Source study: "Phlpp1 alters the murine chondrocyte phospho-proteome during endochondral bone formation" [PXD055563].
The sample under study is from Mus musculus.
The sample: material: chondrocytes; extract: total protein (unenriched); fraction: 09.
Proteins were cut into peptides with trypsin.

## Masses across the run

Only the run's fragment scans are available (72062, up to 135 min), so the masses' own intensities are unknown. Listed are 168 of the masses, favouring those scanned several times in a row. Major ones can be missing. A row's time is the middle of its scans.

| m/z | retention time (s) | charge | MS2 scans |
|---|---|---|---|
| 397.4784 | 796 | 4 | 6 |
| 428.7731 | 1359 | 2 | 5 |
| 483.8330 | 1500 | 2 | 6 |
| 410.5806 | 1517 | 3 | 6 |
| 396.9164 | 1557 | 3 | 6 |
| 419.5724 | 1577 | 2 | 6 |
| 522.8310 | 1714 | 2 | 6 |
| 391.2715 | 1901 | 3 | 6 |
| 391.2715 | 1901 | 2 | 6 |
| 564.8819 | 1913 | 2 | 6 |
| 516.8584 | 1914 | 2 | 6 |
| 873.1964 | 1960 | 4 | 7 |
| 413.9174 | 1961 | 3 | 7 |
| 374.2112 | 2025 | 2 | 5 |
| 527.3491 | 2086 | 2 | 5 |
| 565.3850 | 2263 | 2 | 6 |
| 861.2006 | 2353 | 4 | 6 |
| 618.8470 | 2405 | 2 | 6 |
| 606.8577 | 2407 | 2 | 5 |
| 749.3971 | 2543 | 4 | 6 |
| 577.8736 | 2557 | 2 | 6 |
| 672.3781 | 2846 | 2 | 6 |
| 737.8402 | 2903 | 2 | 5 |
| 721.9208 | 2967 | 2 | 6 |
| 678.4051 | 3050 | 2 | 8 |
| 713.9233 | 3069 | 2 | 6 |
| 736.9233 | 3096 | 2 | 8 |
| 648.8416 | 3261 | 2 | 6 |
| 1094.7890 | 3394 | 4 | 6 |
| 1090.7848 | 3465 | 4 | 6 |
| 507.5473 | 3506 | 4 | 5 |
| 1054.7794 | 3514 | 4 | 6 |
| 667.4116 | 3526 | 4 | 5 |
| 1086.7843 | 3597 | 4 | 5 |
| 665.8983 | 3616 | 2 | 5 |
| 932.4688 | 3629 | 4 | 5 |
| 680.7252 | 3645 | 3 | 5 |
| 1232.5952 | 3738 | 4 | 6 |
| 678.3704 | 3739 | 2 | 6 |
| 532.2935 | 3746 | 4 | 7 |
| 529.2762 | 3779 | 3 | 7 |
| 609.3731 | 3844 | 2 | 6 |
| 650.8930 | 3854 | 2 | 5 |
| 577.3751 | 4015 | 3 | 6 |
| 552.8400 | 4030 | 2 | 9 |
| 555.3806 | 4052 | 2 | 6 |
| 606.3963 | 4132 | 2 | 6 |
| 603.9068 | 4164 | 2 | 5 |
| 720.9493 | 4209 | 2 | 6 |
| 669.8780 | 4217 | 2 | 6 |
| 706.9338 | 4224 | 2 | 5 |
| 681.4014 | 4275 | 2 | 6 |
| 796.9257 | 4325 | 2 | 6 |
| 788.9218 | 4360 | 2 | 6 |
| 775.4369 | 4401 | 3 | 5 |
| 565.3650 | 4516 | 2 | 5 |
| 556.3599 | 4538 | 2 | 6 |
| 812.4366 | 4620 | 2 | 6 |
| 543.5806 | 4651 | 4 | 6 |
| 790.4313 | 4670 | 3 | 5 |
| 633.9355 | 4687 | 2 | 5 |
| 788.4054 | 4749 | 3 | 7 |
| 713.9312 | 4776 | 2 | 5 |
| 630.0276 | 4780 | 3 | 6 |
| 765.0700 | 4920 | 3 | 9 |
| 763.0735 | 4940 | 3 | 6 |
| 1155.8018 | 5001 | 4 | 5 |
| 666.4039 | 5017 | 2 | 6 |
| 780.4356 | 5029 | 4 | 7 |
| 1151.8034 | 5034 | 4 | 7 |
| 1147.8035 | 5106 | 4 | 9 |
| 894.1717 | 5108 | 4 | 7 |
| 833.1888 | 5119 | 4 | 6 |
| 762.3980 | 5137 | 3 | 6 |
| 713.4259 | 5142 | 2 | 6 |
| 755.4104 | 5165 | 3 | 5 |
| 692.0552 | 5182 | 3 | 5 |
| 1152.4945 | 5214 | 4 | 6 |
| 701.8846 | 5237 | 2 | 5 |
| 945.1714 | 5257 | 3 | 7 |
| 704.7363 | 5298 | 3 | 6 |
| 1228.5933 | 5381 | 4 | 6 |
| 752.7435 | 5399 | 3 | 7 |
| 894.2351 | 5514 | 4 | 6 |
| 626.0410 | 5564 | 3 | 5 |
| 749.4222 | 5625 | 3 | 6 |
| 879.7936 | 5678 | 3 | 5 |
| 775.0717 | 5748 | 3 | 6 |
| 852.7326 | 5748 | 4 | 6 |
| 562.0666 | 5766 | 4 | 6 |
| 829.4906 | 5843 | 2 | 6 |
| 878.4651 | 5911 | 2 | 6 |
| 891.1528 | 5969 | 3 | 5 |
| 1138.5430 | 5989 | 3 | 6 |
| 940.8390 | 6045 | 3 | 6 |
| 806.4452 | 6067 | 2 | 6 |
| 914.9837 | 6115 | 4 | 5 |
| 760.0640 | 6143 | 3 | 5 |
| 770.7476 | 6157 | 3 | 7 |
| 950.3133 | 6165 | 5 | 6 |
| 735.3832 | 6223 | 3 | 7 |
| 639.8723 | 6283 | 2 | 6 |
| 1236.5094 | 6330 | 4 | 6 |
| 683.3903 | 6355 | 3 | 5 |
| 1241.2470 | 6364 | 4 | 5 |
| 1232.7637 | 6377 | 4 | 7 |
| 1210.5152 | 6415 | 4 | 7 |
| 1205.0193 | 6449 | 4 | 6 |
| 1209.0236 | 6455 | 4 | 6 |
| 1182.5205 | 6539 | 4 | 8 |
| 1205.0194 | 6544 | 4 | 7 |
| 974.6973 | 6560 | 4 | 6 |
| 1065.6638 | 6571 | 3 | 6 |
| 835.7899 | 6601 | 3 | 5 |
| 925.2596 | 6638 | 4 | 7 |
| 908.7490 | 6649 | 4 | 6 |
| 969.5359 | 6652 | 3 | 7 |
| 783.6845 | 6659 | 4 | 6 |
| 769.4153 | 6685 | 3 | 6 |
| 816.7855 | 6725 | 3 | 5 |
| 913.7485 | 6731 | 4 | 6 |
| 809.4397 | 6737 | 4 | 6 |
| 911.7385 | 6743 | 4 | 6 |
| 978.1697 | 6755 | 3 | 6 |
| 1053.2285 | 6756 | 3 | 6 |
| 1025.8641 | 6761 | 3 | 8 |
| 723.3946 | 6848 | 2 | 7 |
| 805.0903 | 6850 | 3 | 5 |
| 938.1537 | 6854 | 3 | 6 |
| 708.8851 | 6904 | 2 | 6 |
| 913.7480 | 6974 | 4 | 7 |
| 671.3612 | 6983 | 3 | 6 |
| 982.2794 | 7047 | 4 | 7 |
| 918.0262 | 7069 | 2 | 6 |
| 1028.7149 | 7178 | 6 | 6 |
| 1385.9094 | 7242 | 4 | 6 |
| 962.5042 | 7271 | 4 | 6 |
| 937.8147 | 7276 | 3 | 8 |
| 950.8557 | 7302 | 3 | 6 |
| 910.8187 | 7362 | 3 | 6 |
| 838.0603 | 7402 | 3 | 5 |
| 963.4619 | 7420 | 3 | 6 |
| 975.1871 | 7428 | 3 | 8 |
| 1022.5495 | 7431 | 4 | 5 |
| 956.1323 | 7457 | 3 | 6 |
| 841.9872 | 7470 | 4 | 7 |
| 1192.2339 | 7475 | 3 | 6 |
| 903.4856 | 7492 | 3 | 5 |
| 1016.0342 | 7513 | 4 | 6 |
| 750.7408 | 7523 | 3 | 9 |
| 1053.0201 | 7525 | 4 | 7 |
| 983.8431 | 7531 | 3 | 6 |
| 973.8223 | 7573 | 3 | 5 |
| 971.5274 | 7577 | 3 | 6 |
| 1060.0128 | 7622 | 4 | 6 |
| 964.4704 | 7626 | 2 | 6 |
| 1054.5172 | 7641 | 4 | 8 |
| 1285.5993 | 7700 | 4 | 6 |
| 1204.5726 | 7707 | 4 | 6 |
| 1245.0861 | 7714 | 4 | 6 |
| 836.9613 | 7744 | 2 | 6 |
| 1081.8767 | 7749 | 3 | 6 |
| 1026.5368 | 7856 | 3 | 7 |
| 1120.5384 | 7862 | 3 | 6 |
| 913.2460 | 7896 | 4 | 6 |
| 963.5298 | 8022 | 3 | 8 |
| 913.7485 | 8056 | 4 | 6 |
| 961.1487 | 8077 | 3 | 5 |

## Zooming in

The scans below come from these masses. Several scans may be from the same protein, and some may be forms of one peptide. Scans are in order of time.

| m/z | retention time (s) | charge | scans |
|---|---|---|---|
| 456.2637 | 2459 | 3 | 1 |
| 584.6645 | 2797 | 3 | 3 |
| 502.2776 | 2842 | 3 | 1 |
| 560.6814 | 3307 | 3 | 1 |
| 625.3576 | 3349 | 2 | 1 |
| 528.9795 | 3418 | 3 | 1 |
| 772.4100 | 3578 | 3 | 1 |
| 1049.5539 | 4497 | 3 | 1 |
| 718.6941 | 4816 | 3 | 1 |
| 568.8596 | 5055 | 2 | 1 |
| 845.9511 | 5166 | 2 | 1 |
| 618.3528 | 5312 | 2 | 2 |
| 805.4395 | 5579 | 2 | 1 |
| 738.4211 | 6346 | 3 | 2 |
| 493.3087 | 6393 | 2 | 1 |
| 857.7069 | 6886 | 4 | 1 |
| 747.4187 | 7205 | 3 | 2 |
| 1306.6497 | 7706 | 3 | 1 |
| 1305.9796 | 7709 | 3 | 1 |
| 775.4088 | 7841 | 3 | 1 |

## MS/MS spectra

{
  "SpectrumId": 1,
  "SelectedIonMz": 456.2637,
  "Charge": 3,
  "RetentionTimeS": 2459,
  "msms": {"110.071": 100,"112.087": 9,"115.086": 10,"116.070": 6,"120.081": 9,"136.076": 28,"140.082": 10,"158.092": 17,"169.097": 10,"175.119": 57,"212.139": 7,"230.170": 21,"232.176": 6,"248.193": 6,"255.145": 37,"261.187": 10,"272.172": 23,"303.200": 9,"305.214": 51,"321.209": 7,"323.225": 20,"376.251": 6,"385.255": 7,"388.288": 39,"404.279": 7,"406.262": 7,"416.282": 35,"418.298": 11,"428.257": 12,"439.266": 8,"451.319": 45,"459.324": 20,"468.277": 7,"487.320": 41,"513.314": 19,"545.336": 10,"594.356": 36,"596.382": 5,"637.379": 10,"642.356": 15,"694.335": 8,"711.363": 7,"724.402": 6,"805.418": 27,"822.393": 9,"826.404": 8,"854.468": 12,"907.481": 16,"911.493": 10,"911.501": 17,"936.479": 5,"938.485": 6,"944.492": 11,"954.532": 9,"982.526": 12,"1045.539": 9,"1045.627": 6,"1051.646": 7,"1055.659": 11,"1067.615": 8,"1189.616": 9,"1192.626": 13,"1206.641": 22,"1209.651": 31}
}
Top candidate: [TMTpro]-TRYEQLPR (firm, 99%)
Labelled peaks:
175.119  y1
272.172  y2
385.255  y3
513.314  y4
642.356  y5
805.418  y6
406.262  b1
854.468  b4
982.526  b5
158.092  y1-NH3
255.145  y2-NH3
944.492  y7-NH3
545.336  b2-NH3
954.532  a5
112.087  imm R-NH3
136.076  imm Y
305.214  tag ion

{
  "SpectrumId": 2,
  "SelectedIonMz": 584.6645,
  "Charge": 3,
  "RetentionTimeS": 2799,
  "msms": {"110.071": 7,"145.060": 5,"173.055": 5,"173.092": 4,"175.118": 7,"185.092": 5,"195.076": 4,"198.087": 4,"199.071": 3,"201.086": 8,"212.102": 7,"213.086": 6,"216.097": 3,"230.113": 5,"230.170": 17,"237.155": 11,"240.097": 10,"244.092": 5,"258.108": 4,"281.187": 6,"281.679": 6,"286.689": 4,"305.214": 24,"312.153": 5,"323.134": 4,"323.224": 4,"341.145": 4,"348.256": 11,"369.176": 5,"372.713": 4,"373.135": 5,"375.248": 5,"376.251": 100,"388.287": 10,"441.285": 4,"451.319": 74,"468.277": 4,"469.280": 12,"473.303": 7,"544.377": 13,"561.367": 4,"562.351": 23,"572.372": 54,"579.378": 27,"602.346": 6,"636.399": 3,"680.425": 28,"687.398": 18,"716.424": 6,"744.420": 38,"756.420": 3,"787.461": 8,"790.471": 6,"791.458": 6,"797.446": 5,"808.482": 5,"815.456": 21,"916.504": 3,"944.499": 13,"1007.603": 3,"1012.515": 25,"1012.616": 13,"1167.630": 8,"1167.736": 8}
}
Top candidate: [TMTpro]-APVN[Deamidated]GAEQTQK[TMTpro] (firm, 99%)
Labelled peaks:
451.319  y1
579.378  y2
680.425  y3
808.482  y4
376.251  b1
473.303  b2
572.372  b3
687.398  b4
744.420  b5
815.456  b6
944.499  b7
561.367  y2-H2O
562.351  y2-NH3
281.679  y2-NH3++
790.471  y4-H2O
791.458  y4-NH3
797.446  b6-H2O
348.256  a1
544.377  a3
716.424  a5
787.461  a6
916.504  a7
145.060  internal N[Deamidated]G-CO
173.055  internal N[Deamidated]G
173.092  internal AE-CO
201.086  internal AE
212.102  internal QT-H2O
230.113  internal QT
240.097  internal EQ-H2O
244.092  internal N[Deamidated]GA
258.108  internal EQ
312.153  internal PVN[Deamidated]
369.176  internal PVN[Deamidated]G
373.135  internal N[Deamidated]GAE
305.214  tag ion

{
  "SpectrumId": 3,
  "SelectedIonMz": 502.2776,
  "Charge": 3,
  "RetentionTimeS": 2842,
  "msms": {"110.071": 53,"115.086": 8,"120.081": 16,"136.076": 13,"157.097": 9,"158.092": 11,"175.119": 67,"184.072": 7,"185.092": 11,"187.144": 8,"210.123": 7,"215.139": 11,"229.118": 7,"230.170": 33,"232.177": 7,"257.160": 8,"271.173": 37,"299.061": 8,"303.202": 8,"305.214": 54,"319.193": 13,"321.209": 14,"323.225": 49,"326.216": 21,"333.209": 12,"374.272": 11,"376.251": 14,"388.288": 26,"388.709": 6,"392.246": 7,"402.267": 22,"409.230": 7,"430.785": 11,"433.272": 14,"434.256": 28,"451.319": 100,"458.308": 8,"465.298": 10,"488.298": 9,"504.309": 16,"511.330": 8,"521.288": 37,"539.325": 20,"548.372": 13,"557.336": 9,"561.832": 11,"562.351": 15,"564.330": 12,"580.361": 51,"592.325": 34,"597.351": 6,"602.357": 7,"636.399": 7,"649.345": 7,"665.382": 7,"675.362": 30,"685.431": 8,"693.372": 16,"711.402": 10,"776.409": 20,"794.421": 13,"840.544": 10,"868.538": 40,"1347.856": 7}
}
Top candidate: [TMTpro]-ESATTMEK[TMTpro] (firm, 99%)
Labelled peaks:
451.319  y1
580.361  y2
711.402  y3
434.256  b1
521.288  b2
592.325  b3
693.372  b4
794.421  b5
562.351  y2-H2O
675.362  b4-H2O
776.409  b5-H2O
564.330  a3
665.382  a4
305.214  tag ion

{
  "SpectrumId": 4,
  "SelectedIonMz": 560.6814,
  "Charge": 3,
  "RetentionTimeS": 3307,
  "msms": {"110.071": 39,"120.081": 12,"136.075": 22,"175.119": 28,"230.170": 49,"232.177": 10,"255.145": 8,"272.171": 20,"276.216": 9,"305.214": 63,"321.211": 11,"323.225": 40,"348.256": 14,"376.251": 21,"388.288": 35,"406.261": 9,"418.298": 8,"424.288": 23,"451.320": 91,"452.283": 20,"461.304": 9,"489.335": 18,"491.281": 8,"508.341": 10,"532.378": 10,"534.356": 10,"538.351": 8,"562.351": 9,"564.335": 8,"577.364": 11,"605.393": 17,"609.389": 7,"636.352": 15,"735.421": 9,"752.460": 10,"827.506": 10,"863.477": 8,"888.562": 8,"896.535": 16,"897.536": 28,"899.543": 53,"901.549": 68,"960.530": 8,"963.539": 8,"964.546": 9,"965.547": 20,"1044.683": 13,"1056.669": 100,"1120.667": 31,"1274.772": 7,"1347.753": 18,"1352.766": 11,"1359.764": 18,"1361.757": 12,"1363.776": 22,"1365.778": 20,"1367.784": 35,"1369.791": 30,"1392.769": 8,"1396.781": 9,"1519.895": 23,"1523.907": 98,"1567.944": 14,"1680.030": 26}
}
Top candidate: [TMTpro]-TTEVQLK[TMTpro]PR (good, 90%)
Labelled peaks:
175.119  y1
272.171  y2
1044.683  y6
1274.772  y8
406.261  b1
636.352  b3
735.421  b4
863.477  b5
255.145  y2-NH3
1680.030  parent
305.214  tag ion

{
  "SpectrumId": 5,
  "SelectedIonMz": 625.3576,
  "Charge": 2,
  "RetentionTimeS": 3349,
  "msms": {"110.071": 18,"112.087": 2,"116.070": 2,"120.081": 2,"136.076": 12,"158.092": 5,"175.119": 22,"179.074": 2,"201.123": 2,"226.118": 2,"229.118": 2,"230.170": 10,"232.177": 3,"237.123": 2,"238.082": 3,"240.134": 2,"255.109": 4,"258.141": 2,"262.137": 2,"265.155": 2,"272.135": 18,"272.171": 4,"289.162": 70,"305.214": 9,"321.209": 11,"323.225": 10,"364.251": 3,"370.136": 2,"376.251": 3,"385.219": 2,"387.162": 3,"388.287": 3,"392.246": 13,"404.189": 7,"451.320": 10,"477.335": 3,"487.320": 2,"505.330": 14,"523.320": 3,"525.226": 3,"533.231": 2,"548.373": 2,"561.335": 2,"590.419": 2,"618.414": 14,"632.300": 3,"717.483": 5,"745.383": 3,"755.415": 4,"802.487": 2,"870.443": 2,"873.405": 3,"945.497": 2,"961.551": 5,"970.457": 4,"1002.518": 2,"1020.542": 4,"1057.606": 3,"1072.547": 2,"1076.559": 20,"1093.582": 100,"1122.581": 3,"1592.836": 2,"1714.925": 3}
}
Top candidate: [TMTpro]-SIIVEDNR (firm, 99%)
Labelled peaks:
175.119  y1
289.162  y2
404.189  y3
533.231  y4
632.300  y5
745.383  y6
392.246  b1
505.330  b2
618.414  b3
717.483  b4
961.551  b6
158.092  y1-NH3
272.135  y2-NH3
387.162  y3-NH3
487.320  b2-H2O
364.251  a1
477.335  a2
590.419  a3
201.123  internal VE-CO
229.118  internal VE
112.087  imm R-NH3
305.214  tag ion

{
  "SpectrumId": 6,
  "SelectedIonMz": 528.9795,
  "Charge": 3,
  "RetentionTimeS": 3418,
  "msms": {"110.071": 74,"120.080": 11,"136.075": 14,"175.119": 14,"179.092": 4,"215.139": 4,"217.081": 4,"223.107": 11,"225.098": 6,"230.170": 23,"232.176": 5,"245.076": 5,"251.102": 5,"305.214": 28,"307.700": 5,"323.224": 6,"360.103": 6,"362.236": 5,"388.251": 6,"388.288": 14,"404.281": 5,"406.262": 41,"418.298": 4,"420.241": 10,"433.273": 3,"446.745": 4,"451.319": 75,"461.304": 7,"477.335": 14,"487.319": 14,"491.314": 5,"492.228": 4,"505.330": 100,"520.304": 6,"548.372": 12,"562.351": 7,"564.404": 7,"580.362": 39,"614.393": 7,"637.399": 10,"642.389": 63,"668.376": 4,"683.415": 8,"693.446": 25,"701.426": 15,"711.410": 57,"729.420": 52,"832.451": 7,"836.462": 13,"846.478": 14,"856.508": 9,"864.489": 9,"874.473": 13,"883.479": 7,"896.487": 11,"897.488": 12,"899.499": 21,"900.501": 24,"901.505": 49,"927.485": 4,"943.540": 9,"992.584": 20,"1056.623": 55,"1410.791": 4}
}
Top candidate: [TMTpro]-TVHSYLEK[TMTpro] (firm, 99%)
Labelled peaks:
451.319  y1
580.362  y2
693.446  y3
856.508  y4
943.540  y5
406.262  b1
505.330  b2
642.389  b3
729.420  b4
446.745  b5++
562.351  y2-H2O
420.241  y4-NH3++
487.319  b2-H2O
711.410  b4-H2O
874.473  b5-H2O
477.335  a2
614.393  a3
701.426  a4
223.107  internal SY-CO
225.098  internal HS
251.102  internal SY
110.071  imm H
136.075  imm Y
305.214  tag ion

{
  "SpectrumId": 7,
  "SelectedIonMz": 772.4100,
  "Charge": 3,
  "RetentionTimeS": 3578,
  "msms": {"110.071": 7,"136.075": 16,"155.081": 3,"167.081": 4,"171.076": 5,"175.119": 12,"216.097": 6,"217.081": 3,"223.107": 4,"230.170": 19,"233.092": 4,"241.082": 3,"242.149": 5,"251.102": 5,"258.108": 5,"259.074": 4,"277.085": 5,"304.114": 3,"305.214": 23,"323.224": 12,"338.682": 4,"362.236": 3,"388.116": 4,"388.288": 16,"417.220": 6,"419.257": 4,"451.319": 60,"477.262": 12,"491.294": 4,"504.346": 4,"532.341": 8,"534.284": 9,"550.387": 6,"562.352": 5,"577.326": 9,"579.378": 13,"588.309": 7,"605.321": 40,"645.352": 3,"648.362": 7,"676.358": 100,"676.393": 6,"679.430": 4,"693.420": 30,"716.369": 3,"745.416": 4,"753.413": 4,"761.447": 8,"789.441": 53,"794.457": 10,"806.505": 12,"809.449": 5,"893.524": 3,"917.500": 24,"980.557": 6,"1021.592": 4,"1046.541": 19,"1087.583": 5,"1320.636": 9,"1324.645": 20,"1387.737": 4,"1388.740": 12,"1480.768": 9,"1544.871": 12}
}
Top candidate: [TMTpro]-GDGAALQEM[Oxidation]TSQINQK[TMTpro] (firm, 99%)
Labelled peaks:
451.319  y1
579.378  y2
693.420  y3
806.505  y4
1021.592  y6
362.236  b1
477.262  b2
534.284  b3
605.321  b4
676.358  b5
789.441  b6
917.500  b7
1046.541  b8
562.352  y2-NH3
676.393  y3-NH3
577.326  a4
648.362  a5
761.447  a6
216.097  internal SQ
242.149  internal LQ
258.108  internal QE
259.074  internal EM[Oxidation]-H2O
277.085  internal EM[Oxidation]
305.214  tag ion

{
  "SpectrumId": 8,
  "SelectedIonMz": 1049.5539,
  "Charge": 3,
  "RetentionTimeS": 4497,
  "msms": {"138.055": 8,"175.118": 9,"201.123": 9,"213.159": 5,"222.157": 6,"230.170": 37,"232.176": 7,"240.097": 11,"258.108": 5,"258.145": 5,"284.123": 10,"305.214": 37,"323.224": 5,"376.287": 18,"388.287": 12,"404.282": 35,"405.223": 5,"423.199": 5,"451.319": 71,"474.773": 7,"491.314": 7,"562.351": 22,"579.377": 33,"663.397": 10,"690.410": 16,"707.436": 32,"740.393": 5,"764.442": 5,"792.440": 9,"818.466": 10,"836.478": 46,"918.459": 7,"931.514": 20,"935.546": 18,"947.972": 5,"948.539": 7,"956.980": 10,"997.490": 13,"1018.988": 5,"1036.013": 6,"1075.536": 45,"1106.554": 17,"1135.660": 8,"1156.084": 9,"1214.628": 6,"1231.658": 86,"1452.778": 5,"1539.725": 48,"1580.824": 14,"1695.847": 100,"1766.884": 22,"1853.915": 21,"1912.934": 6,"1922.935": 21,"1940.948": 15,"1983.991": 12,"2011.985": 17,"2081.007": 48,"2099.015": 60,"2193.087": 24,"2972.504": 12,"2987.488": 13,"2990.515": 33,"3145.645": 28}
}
Top candidate: [TMTpro]-VSATERPADFTTDASSASLVEQQK[TMTpro] (firm, 99%)
Labelled peaks:
451.319  y1
579.377  y2
707.436  y3
836.478  y4
935.546  y5
1135.660  y7
404.282  b1
491.314  b2
562.351  b3
663.397  b4
792.440  b5
948.539  b6
474.773  b6++
1231.658  b9
740.393  b11++
1580.824  b12
1695.847  b13
1766.884  b14
1853.915  b15
1940.948  b16
2011.985  b17
2099.015  b18
1106.554  b19++
1156.084  b20++
690.410  y3-NH3
818.466  y4-H2O
931.514  b6-NH3
1214.628  b9-NH3
918.459  b15-H2O++
1922.935  b16-H2O
997.490  b17-H2O++
2081.007  b18-H2O
376.287  a1
764.442  a5
1983.991  a17
201.123  internal SL
213.159  internal LV
240.097  internal EQ-H2O
258.108  internal EQ
284.123  internal PAD
305.214  tag ion

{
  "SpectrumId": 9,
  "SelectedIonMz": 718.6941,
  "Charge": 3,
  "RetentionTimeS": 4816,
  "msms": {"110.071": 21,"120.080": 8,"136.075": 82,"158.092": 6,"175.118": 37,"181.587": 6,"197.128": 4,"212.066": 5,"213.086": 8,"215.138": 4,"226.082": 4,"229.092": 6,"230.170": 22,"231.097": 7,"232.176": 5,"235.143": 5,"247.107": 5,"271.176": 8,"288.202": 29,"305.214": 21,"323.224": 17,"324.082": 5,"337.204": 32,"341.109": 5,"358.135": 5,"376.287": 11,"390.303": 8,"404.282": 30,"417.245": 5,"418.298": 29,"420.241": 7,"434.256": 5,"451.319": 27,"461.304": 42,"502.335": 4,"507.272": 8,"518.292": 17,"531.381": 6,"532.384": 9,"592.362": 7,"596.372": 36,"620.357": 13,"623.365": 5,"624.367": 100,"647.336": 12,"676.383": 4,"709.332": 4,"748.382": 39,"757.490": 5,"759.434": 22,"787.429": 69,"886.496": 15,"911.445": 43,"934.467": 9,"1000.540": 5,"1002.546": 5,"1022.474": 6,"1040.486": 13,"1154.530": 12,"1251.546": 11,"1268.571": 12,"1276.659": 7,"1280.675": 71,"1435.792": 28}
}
Top candidate: [TMTpro]-VGYYVNNEYTETELR (firm, 99%)
Labelled peaks:
175.118  y1
288.202  y2
417.245  y3
518.292  y4
647.336  y5
748.382  y6
911.445  y7
1040.486  y8
1154.530  y9
1268.571  y10
404.282  b1
461.304  b2
624.367  b3
787.429  b4
886.496  b5
1000.540  b6
158.092  y1-NH3
271.176  y2-NH3
1022.474  y8-H2O
1251.546  y10-NH3
376.287  a1
596.372  a3
759.434  a4
213.086  internal TE-H2O
229.092  internal NN
231.097  internal TE
358.135  internal NNE
136.075  imm Y
305.214  tag ion
Looks chimeric with: [TMTpro]-ELEEEITLR (2+), giving y4 502.335, b3 676.383, b5 934.467, y8 1002.546

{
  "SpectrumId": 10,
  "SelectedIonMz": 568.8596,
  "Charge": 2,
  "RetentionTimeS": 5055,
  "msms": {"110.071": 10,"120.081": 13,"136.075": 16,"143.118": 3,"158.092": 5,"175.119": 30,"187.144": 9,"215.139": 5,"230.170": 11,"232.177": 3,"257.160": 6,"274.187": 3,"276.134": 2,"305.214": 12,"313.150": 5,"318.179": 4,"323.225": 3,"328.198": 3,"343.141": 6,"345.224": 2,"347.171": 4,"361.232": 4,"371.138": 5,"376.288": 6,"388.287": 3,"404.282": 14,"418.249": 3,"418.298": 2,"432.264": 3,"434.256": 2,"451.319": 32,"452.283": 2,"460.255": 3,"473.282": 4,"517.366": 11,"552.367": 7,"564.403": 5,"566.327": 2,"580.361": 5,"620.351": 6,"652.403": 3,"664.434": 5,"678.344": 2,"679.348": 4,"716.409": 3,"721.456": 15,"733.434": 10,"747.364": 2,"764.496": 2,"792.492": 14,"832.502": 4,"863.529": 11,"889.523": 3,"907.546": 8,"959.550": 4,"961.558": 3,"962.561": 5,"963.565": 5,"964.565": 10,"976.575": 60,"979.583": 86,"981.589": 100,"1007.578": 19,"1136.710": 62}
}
Top candidate: [TMTpro]-VLFGAAVR (firm, 99%)
Labelled peaks:
175.119  y1
274.187  y2
345.224  y3
473.282  y5
620.351  y6
733.434  y7
404.282  b1
517.366  b2
664.434  b3
721.456  b4
792.492  b5
863.529  b6
158.092  y1-NH3
257.160  y2-NH3
328.198  y3-NH3
716.409  y7-NH3
376.288  a1
764.496  a5
1136.710  parent
276.134  internal FGA
318.179  internal LFG
347.171  internal FGAA
120.081  imm F
305.214  tag ion

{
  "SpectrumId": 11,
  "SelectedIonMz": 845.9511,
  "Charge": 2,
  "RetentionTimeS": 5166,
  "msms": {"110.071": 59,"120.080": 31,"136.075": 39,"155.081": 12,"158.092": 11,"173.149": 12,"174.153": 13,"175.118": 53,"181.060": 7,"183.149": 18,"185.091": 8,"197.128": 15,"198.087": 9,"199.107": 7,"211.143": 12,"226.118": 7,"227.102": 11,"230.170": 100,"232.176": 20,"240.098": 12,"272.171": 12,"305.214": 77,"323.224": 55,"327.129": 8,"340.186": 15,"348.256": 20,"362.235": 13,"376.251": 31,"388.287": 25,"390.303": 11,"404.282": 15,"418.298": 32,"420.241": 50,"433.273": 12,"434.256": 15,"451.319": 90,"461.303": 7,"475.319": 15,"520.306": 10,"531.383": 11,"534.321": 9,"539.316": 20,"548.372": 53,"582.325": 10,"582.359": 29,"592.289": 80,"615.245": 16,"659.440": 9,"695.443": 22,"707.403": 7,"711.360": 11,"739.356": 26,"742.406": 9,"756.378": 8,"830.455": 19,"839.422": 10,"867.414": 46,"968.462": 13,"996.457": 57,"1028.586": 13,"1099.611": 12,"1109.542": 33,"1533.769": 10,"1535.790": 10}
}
Top candidate: [TMTpro]-DGDFQELMK[TMTpro] (firm, 99%)
Labelled peaks:
451.319  y1
582.359  y2
695.443  y3
1099.611  y6
420.241  b1
592.289  b3
739.356  b4
867.414  b5
996.457  b6
1109.542  b7
711.360  a4
839.422  a5
968.462  a6
120.080  imm F
305.214  tag ion

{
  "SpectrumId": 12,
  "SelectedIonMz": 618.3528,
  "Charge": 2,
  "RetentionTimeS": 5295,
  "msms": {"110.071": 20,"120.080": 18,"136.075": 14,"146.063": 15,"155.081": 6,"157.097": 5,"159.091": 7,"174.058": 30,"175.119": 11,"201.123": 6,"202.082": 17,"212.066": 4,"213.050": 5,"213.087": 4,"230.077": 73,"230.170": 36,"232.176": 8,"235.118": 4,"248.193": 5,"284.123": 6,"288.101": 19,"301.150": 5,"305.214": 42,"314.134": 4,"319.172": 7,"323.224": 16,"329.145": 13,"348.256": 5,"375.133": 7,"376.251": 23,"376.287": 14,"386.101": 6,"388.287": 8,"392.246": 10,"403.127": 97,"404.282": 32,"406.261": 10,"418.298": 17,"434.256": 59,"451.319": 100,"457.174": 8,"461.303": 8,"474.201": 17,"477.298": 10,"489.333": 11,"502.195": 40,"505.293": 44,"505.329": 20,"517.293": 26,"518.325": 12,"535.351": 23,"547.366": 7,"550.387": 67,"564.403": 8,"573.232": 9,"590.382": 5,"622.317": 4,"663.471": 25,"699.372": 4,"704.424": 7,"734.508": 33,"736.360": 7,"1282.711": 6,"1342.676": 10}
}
Top candidate: [Acetyl]-MNDVAIVK[TMTpro] (firm, 99%)
Labelled peaks:
451.319  y1
550.387  y2
663.471  y3
734.508  y4
174.058  b1
288.101  b2
403.127  b3
502.195  b4
573.232  b5
386.101  b3-NH3
146.063  a1
375.133  a3
474.201  a4
329.145  internal NDV
305.214  tag ion

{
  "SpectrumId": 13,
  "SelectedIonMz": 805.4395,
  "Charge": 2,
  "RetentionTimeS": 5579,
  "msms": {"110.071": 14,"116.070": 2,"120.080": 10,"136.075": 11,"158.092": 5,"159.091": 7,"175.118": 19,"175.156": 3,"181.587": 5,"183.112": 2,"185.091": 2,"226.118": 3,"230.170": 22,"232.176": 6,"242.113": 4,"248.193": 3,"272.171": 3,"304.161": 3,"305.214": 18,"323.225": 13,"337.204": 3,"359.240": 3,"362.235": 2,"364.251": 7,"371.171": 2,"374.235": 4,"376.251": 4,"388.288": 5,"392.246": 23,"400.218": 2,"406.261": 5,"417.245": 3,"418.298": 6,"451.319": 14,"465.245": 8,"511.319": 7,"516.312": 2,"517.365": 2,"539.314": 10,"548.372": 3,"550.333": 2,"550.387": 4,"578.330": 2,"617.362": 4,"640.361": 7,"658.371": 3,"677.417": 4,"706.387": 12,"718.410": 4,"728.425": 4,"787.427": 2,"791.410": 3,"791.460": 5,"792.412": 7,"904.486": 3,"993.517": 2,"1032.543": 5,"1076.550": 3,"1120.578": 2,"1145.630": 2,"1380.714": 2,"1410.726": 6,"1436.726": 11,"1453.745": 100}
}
Top candidate: [TMTpro]-C[Carbamidomethyl]LQWTTVIER (firm, 99%)
Labelled peaks:
175.118  y1
304.161  y2
417.245  y3
516.312  y4
617.362  y5
718.410  y6
904.486  y7
1032.543  y8
1145.630  y9
465.245  b1
578.330  b2
706.387  b3
993.517  b5
158.092  y1-NH3
400.218  y3-NH3
1076.550  b6-H2O
550.333  a2
159.091  imm W
305.214  tag ion

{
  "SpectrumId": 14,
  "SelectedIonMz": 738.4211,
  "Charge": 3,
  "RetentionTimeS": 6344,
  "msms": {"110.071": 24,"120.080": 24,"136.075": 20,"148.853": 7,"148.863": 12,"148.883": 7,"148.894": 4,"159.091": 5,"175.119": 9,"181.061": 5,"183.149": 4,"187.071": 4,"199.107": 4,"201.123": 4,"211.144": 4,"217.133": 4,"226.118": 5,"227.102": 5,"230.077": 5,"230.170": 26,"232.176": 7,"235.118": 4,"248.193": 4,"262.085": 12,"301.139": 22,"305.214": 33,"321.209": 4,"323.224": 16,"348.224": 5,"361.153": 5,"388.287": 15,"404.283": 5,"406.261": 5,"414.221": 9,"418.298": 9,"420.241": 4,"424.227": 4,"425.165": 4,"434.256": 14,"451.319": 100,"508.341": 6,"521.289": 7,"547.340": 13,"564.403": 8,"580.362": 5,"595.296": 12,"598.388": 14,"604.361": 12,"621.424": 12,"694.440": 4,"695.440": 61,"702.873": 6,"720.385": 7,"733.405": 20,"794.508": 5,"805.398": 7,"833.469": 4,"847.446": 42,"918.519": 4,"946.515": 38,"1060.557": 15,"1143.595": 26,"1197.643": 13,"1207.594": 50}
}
Top candidate: [TMTpro]-ELGENVNM[Oxidation]VLVPFK[TMTpro] (firm, 99%)
Labelled peaks:
451.319  y1
598.388  y2
695.440  y3
348.224  y3++
794.508  y4
434.256  b1
547.340  b2
604.361  b3
733.405  b4
847.446  b5
946.515  b6
1060.557  b7
1207.594  b8
1143.595  b8-CH4SO
406.261  a1
918.519  a6
187.071  internal GE
262.085  internal NM[Oxidation]
361.153  internal VNM[Oxidation]
120.080  imm F
305.214  tag ion

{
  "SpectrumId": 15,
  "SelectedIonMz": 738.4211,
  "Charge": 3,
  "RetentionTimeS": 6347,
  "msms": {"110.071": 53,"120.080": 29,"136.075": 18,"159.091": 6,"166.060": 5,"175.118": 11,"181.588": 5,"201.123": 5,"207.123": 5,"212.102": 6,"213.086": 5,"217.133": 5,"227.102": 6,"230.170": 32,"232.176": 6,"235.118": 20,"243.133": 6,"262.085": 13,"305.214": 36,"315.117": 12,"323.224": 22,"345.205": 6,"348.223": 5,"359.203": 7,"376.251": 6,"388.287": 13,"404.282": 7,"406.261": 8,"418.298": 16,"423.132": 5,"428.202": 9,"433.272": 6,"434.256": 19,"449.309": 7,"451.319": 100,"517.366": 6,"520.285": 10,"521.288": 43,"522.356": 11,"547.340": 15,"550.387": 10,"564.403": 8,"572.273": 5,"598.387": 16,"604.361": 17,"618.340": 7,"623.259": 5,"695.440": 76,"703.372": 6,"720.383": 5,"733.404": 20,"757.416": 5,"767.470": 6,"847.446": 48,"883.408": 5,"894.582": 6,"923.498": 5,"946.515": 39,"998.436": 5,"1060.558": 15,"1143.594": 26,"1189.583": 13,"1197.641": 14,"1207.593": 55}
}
Same precursor as scan 14 and at about the same time. Recurring here: that scan's b5, b6, b7, b8, y1, y2, y3 and y3++.
Top candidate: [TMTpro]-ELGENVNM[Oxidation]VLVPFK[TMTpro] (firm, 99%)
Labelled peaks:
451.319  y1
598.387  y2
695.440  y3
348.223  y3++
434.256  b1
547.340  b2
604.361  b3
733.404  b4
847.446  b5
946.515  b6
1060.558  b7
1207.593  b8
1143.594  b8-CH4SO
1189.583  b8-H2O
406.261  a1
262.085  internal NM[Oxidation]
120.080  imm F
305.214  tag ion

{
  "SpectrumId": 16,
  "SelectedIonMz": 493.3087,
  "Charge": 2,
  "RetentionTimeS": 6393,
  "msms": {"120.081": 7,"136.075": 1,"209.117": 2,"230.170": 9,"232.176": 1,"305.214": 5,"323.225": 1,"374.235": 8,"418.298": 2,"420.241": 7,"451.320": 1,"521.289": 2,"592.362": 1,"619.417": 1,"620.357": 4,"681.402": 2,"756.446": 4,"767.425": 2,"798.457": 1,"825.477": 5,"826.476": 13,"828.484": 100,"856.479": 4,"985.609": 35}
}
Top candidate: no confident match

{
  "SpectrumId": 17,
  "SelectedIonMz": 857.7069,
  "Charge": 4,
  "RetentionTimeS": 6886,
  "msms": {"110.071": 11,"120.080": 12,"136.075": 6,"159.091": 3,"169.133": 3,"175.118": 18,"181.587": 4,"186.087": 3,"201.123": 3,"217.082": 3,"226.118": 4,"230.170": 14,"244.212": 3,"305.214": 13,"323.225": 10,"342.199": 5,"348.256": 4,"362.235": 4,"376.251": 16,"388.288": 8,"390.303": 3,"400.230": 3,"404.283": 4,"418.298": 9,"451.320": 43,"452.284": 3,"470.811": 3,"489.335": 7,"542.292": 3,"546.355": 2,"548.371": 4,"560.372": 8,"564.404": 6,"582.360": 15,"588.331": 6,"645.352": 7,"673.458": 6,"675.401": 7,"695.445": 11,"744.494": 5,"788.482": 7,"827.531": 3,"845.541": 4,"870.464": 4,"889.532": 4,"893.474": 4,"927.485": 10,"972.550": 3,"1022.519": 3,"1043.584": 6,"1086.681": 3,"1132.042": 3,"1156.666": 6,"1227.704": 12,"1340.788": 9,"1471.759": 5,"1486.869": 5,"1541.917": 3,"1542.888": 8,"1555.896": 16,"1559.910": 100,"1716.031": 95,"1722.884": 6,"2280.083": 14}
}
Top candidate: [TMTpro]-LQELTGSEGQVFM[Oxidation]ENVTQLLQSSHK[TMTpro] (good, 90%)
Labelled peaks:
451.320  y1
418.298  b1
546.355  b2
675.401  b3
788.482  b4
889.532  b5
1227.704  y8-NH3
1722.884  b13-H2O
390.303  a1
110.071  imm H
120.080  imm F
305.214  tag ion

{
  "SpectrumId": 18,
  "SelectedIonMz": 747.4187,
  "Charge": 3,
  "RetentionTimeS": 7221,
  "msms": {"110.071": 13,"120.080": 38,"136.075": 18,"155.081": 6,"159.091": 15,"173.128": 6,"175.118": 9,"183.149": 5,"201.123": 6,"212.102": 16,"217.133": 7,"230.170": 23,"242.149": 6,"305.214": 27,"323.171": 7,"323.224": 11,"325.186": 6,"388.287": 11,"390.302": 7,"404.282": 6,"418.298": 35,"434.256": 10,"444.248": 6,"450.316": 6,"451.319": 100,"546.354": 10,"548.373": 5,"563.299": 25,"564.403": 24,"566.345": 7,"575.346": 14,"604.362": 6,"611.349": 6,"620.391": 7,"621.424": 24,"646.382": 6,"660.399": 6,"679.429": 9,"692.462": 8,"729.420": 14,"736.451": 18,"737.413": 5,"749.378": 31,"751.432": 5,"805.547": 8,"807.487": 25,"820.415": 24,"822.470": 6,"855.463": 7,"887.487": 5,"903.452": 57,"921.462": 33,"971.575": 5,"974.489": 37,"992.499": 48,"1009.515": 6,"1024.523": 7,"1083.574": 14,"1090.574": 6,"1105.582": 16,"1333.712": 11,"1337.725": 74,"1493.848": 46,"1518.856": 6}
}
Top candidate: [TMTpro]-EEWATAIQTVADGLK[TMTpro] (firm, 99%)
Labelled peaks:
451.319  y1
564.403  y2
621.424  y3
736.451  y4
807.487  y5
660.399  y10++
434.256  b1
563.299  b2
749.378  b3
820.415  b4
921.462  b5
992.499  b6
1105.582  b7
903.452  b5-H2O
974.489  b6-H2O
173.128  internal TV-CO
201.123  internal TV
242.149  internal IQ
159.091  imm W
305.214  tag ion

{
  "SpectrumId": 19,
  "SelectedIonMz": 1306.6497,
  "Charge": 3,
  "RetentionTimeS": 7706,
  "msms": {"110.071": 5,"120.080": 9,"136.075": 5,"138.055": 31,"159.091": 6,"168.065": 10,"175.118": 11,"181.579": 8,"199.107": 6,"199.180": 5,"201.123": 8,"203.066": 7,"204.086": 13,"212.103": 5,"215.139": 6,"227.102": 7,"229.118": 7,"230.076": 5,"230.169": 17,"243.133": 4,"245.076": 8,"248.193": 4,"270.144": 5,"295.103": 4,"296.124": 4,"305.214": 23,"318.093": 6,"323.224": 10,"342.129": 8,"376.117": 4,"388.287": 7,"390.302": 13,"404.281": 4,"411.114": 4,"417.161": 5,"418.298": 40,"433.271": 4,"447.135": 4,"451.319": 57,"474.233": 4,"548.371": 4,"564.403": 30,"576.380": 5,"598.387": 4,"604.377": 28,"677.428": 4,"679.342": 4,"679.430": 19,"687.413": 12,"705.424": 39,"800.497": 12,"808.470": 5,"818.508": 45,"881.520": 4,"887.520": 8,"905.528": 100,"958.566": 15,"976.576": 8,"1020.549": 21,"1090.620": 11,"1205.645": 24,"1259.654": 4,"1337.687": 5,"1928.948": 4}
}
Top candidate: [TMTpro]-LWTLSANDMEDDSVDLIDSDELLDPEDLK[TMTpro] picked at isotope +3 (good, 90%)
Labelled peaks:
451.319  y1
564.403  y2
679.430  y3
808.470  y4
1020.549  y6
418.298  b1
604.377  b2
705.424  b3
818.508  b4
976.576  b6
1090.620  b7
1205.645  b8
687.413  b3-H2O
800.497  b4-H2O
958.566  b6-H2O
390.302  a1
576.380  a2
677.428  a3
199.107  internal PE-CO
201.123  internal LS
203.066  internal DS
215.139  internal TL
227.102  internal PE
229.118  internal DL
230.076  internal ND
243.133  internal EL
245.076  internal ED
318.093  internal DDS
342.129  internal DPE
376.117  internal DME
417.161  internal DDSV
447.135  internal EDDS
159.091  imm W
305.214  tag ion

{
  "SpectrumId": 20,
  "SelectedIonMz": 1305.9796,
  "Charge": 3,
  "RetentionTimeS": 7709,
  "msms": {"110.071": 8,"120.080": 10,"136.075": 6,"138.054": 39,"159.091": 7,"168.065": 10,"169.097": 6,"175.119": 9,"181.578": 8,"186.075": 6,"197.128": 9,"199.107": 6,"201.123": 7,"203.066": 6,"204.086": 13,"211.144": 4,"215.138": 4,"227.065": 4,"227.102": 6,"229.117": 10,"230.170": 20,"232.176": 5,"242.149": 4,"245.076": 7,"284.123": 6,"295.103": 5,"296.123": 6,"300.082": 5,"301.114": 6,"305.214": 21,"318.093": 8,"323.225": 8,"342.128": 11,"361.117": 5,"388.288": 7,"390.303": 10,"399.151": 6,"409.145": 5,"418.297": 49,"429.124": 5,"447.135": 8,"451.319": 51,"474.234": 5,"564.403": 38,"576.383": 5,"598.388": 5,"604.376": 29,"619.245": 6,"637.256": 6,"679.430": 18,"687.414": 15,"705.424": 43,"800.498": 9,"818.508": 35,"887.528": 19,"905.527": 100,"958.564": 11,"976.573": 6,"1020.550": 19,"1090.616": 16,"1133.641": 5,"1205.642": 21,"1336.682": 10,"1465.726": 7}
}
Top candidate: [TMTpro]-LWTLSANDMEDDSVDLIDSDELLDPEDLK[TMTpro] picked at isotope +1 (firm, 99%)
Labelled peaks:
451.319  y1
564.403  y2
679.430  y3
1020.550  y6
1133.641  y7
418.297  b1
604.376  b2
705.424  b3
818.508  b4
976.573  b6
1090.616  b7
1205.642  b8
1336.682  b9
1465.726  b10
687.414  b3-H2O
800.498  b4-H2O
887.528  b5-H2O
958.564  b6-H2O
390.303  a1
576.383  a2
197.128  internal TL-H2O
199.107  internal PE-CO
201.123  internal LS
203.066  internal DS
215.138  internal TL
227.065  internal ED-H2O
227.102  internal PE
229.117  internal DL
245.076  internal ED
300.082  internal DDS-H2O
301.114  internal AND
318.093  internal DDS
342.128  internal DPE
361.117  internal NDM
447.135  internal EDDS
159.091  imm W
305.214  tag ion

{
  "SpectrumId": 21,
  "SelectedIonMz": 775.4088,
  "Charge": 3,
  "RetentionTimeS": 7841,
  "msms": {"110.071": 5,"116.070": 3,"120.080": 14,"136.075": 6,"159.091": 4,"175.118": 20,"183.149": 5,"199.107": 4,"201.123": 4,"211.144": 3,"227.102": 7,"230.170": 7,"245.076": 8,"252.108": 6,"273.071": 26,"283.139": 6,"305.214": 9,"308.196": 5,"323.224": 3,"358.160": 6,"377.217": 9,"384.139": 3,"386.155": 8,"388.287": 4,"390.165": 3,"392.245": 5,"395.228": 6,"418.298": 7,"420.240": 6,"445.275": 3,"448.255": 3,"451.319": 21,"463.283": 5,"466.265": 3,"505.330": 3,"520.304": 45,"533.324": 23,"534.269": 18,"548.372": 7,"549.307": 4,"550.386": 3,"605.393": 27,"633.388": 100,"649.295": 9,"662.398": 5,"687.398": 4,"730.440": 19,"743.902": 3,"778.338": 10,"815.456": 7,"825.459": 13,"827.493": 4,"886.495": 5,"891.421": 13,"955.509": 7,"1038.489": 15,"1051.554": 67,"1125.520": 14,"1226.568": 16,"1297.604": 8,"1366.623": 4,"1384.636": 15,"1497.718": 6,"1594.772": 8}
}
Top candidate: [TMTpro]-SAGLPPLSATSFLEDLMDR (firm, 99%)
Labelled peaks:
175.118  y1
534.269  y4
649.295  y5
778.338  y6
891.421  y7
1038.489  y8
1125.520  y9
1226.568  y10
1297.604  y11
1384.636  y12
1497.718  y13
1594.772  y14
392.245  b1
463.283  b2
520.304  b3
633.388  b4
730.440  b5
827.493  b6
1366.623  y12-H2O
445.275  b2-H2O
605.393  a4
183.149  internal LP-CO
201.123  internal LS
211.144  internal LP
245.076  internal ED
308.196  internal LPP
358.160  internal LED
395.228  internal PPLS
466.265  internal PPLSA
120.080  imm F
305.214  tag ion

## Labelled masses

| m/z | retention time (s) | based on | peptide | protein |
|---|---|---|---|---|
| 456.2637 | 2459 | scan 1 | [TMTpro]-TRYEQLPR | Tjp1 |
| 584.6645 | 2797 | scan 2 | [TMTpro]-APVN[Deamidated]GAEQTQK[TMTpro] | Tjp1 |
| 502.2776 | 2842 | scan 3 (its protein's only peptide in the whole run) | [TMTpro]-ESATTMEK[TMTpro] | Heatr5b (rests on one peptide) |
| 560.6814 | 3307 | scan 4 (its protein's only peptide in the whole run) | [TMTpro]-TTEVQLK[TMTpro]PR | Fam193a (rests on one peptide) |
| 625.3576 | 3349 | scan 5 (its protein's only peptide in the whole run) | [TMTpro]-SIIVEDNR | Timm21 (rests on one peptide) |
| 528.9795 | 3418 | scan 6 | [TMTpro]-TVHSYLEK[TMTpro] | Stag1 |
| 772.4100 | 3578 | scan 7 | [TMTpro]-GDGAALQEM[Oxidation]TSQINQK[TMTpro] | Tsr2 |
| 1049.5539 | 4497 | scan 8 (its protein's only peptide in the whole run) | [TMTpro]-VSATERPADFTTDASSASLVEQQK[TMTpro] | Dido1 (rests on one peptide) |
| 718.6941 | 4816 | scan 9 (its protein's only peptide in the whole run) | [TMTpro]-VGYYVNNEYTETELR | Asf1a (rests on one peptide) |
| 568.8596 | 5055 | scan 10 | [TMTpro]-VLFGAAVR | Tsr2 |
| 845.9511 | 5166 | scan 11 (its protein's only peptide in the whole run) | [TMTpro]-DGDFQELMK[TMTpro] | Med4 (rests on one peptide) |
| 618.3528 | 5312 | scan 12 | [Acetyl]-MNDVAIVK[TMTpro] | Akt1 |
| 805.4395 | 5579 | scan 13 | [TMTpro]-C[Carbamidomethyl]LQWTTVIER | Akt1 (or a close relative) |
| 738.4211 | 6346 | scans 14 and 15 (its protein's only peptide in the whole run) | [TMTpro]-ELGENVNM[Oxidation]VLVPFK[TMTpro] | St3gal1 (rests on one peptide) |
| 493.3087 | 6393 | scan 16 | unknown | - |
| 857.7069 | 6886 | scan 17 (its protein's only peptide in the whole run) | [TMTpro]-LQELTGSEGQVFM[Oxidation]ENVTQLLQSSHK[TMTpro] | Ciapin1 (rests on one peptide) |
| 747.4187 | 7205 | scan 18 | [TMTpro]-EEWATAIQTVADGLK[TMTpro] | Akt1 |
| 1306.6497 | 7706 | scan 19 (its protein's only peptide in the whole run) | [TMTpro]-LWTLSANDMEDDSVDLIDSDELLDPEDLK[TMTpro] picked at isotope +3 | Ciapin1 (rests on one peptide) |
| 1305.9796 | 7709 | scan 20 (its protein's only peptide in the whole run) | [TMTpro]-LWTLSANDMEDDSVDLIDSDELLDPEDLK[TMTpro] picked at isotope +1 | Ciapin1 (rests on one peptide) |
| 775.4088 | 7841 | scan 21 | [TMTpro]-SAGLPPLSATSFLEDLMDR | Slc39a14 |

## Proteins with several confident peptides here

- Scans 1 and 2: 2 peptides of Tight junction protein 1 (Tjp1, P39447). These scans cover residues 1143-1150 and 1505-1515 of its 1745 residues.
- Scans 7 and 10: 2 peptides of Pre-rRNA-processing protein TSR2 homolog (Tsr2, Q8C8T8). These scans cover residues 10-17 and 103-118 of its 191 residues.
- Scans 12, 13 and 18: 3 peptides of RAC-alpha serine/threonine-protein kinase (Akt1, P31750). These scans cover residues 1-8, 77-86 and 97-111 of its 480 residues. 1 of the peptides could also come from a close relative.
- Scans 17, 19 and 20: 2 peptides of Anamorsin (Ciapin1, Q8WTY4). These scans cover residues 32-56 and 195-223 of its 309 residues.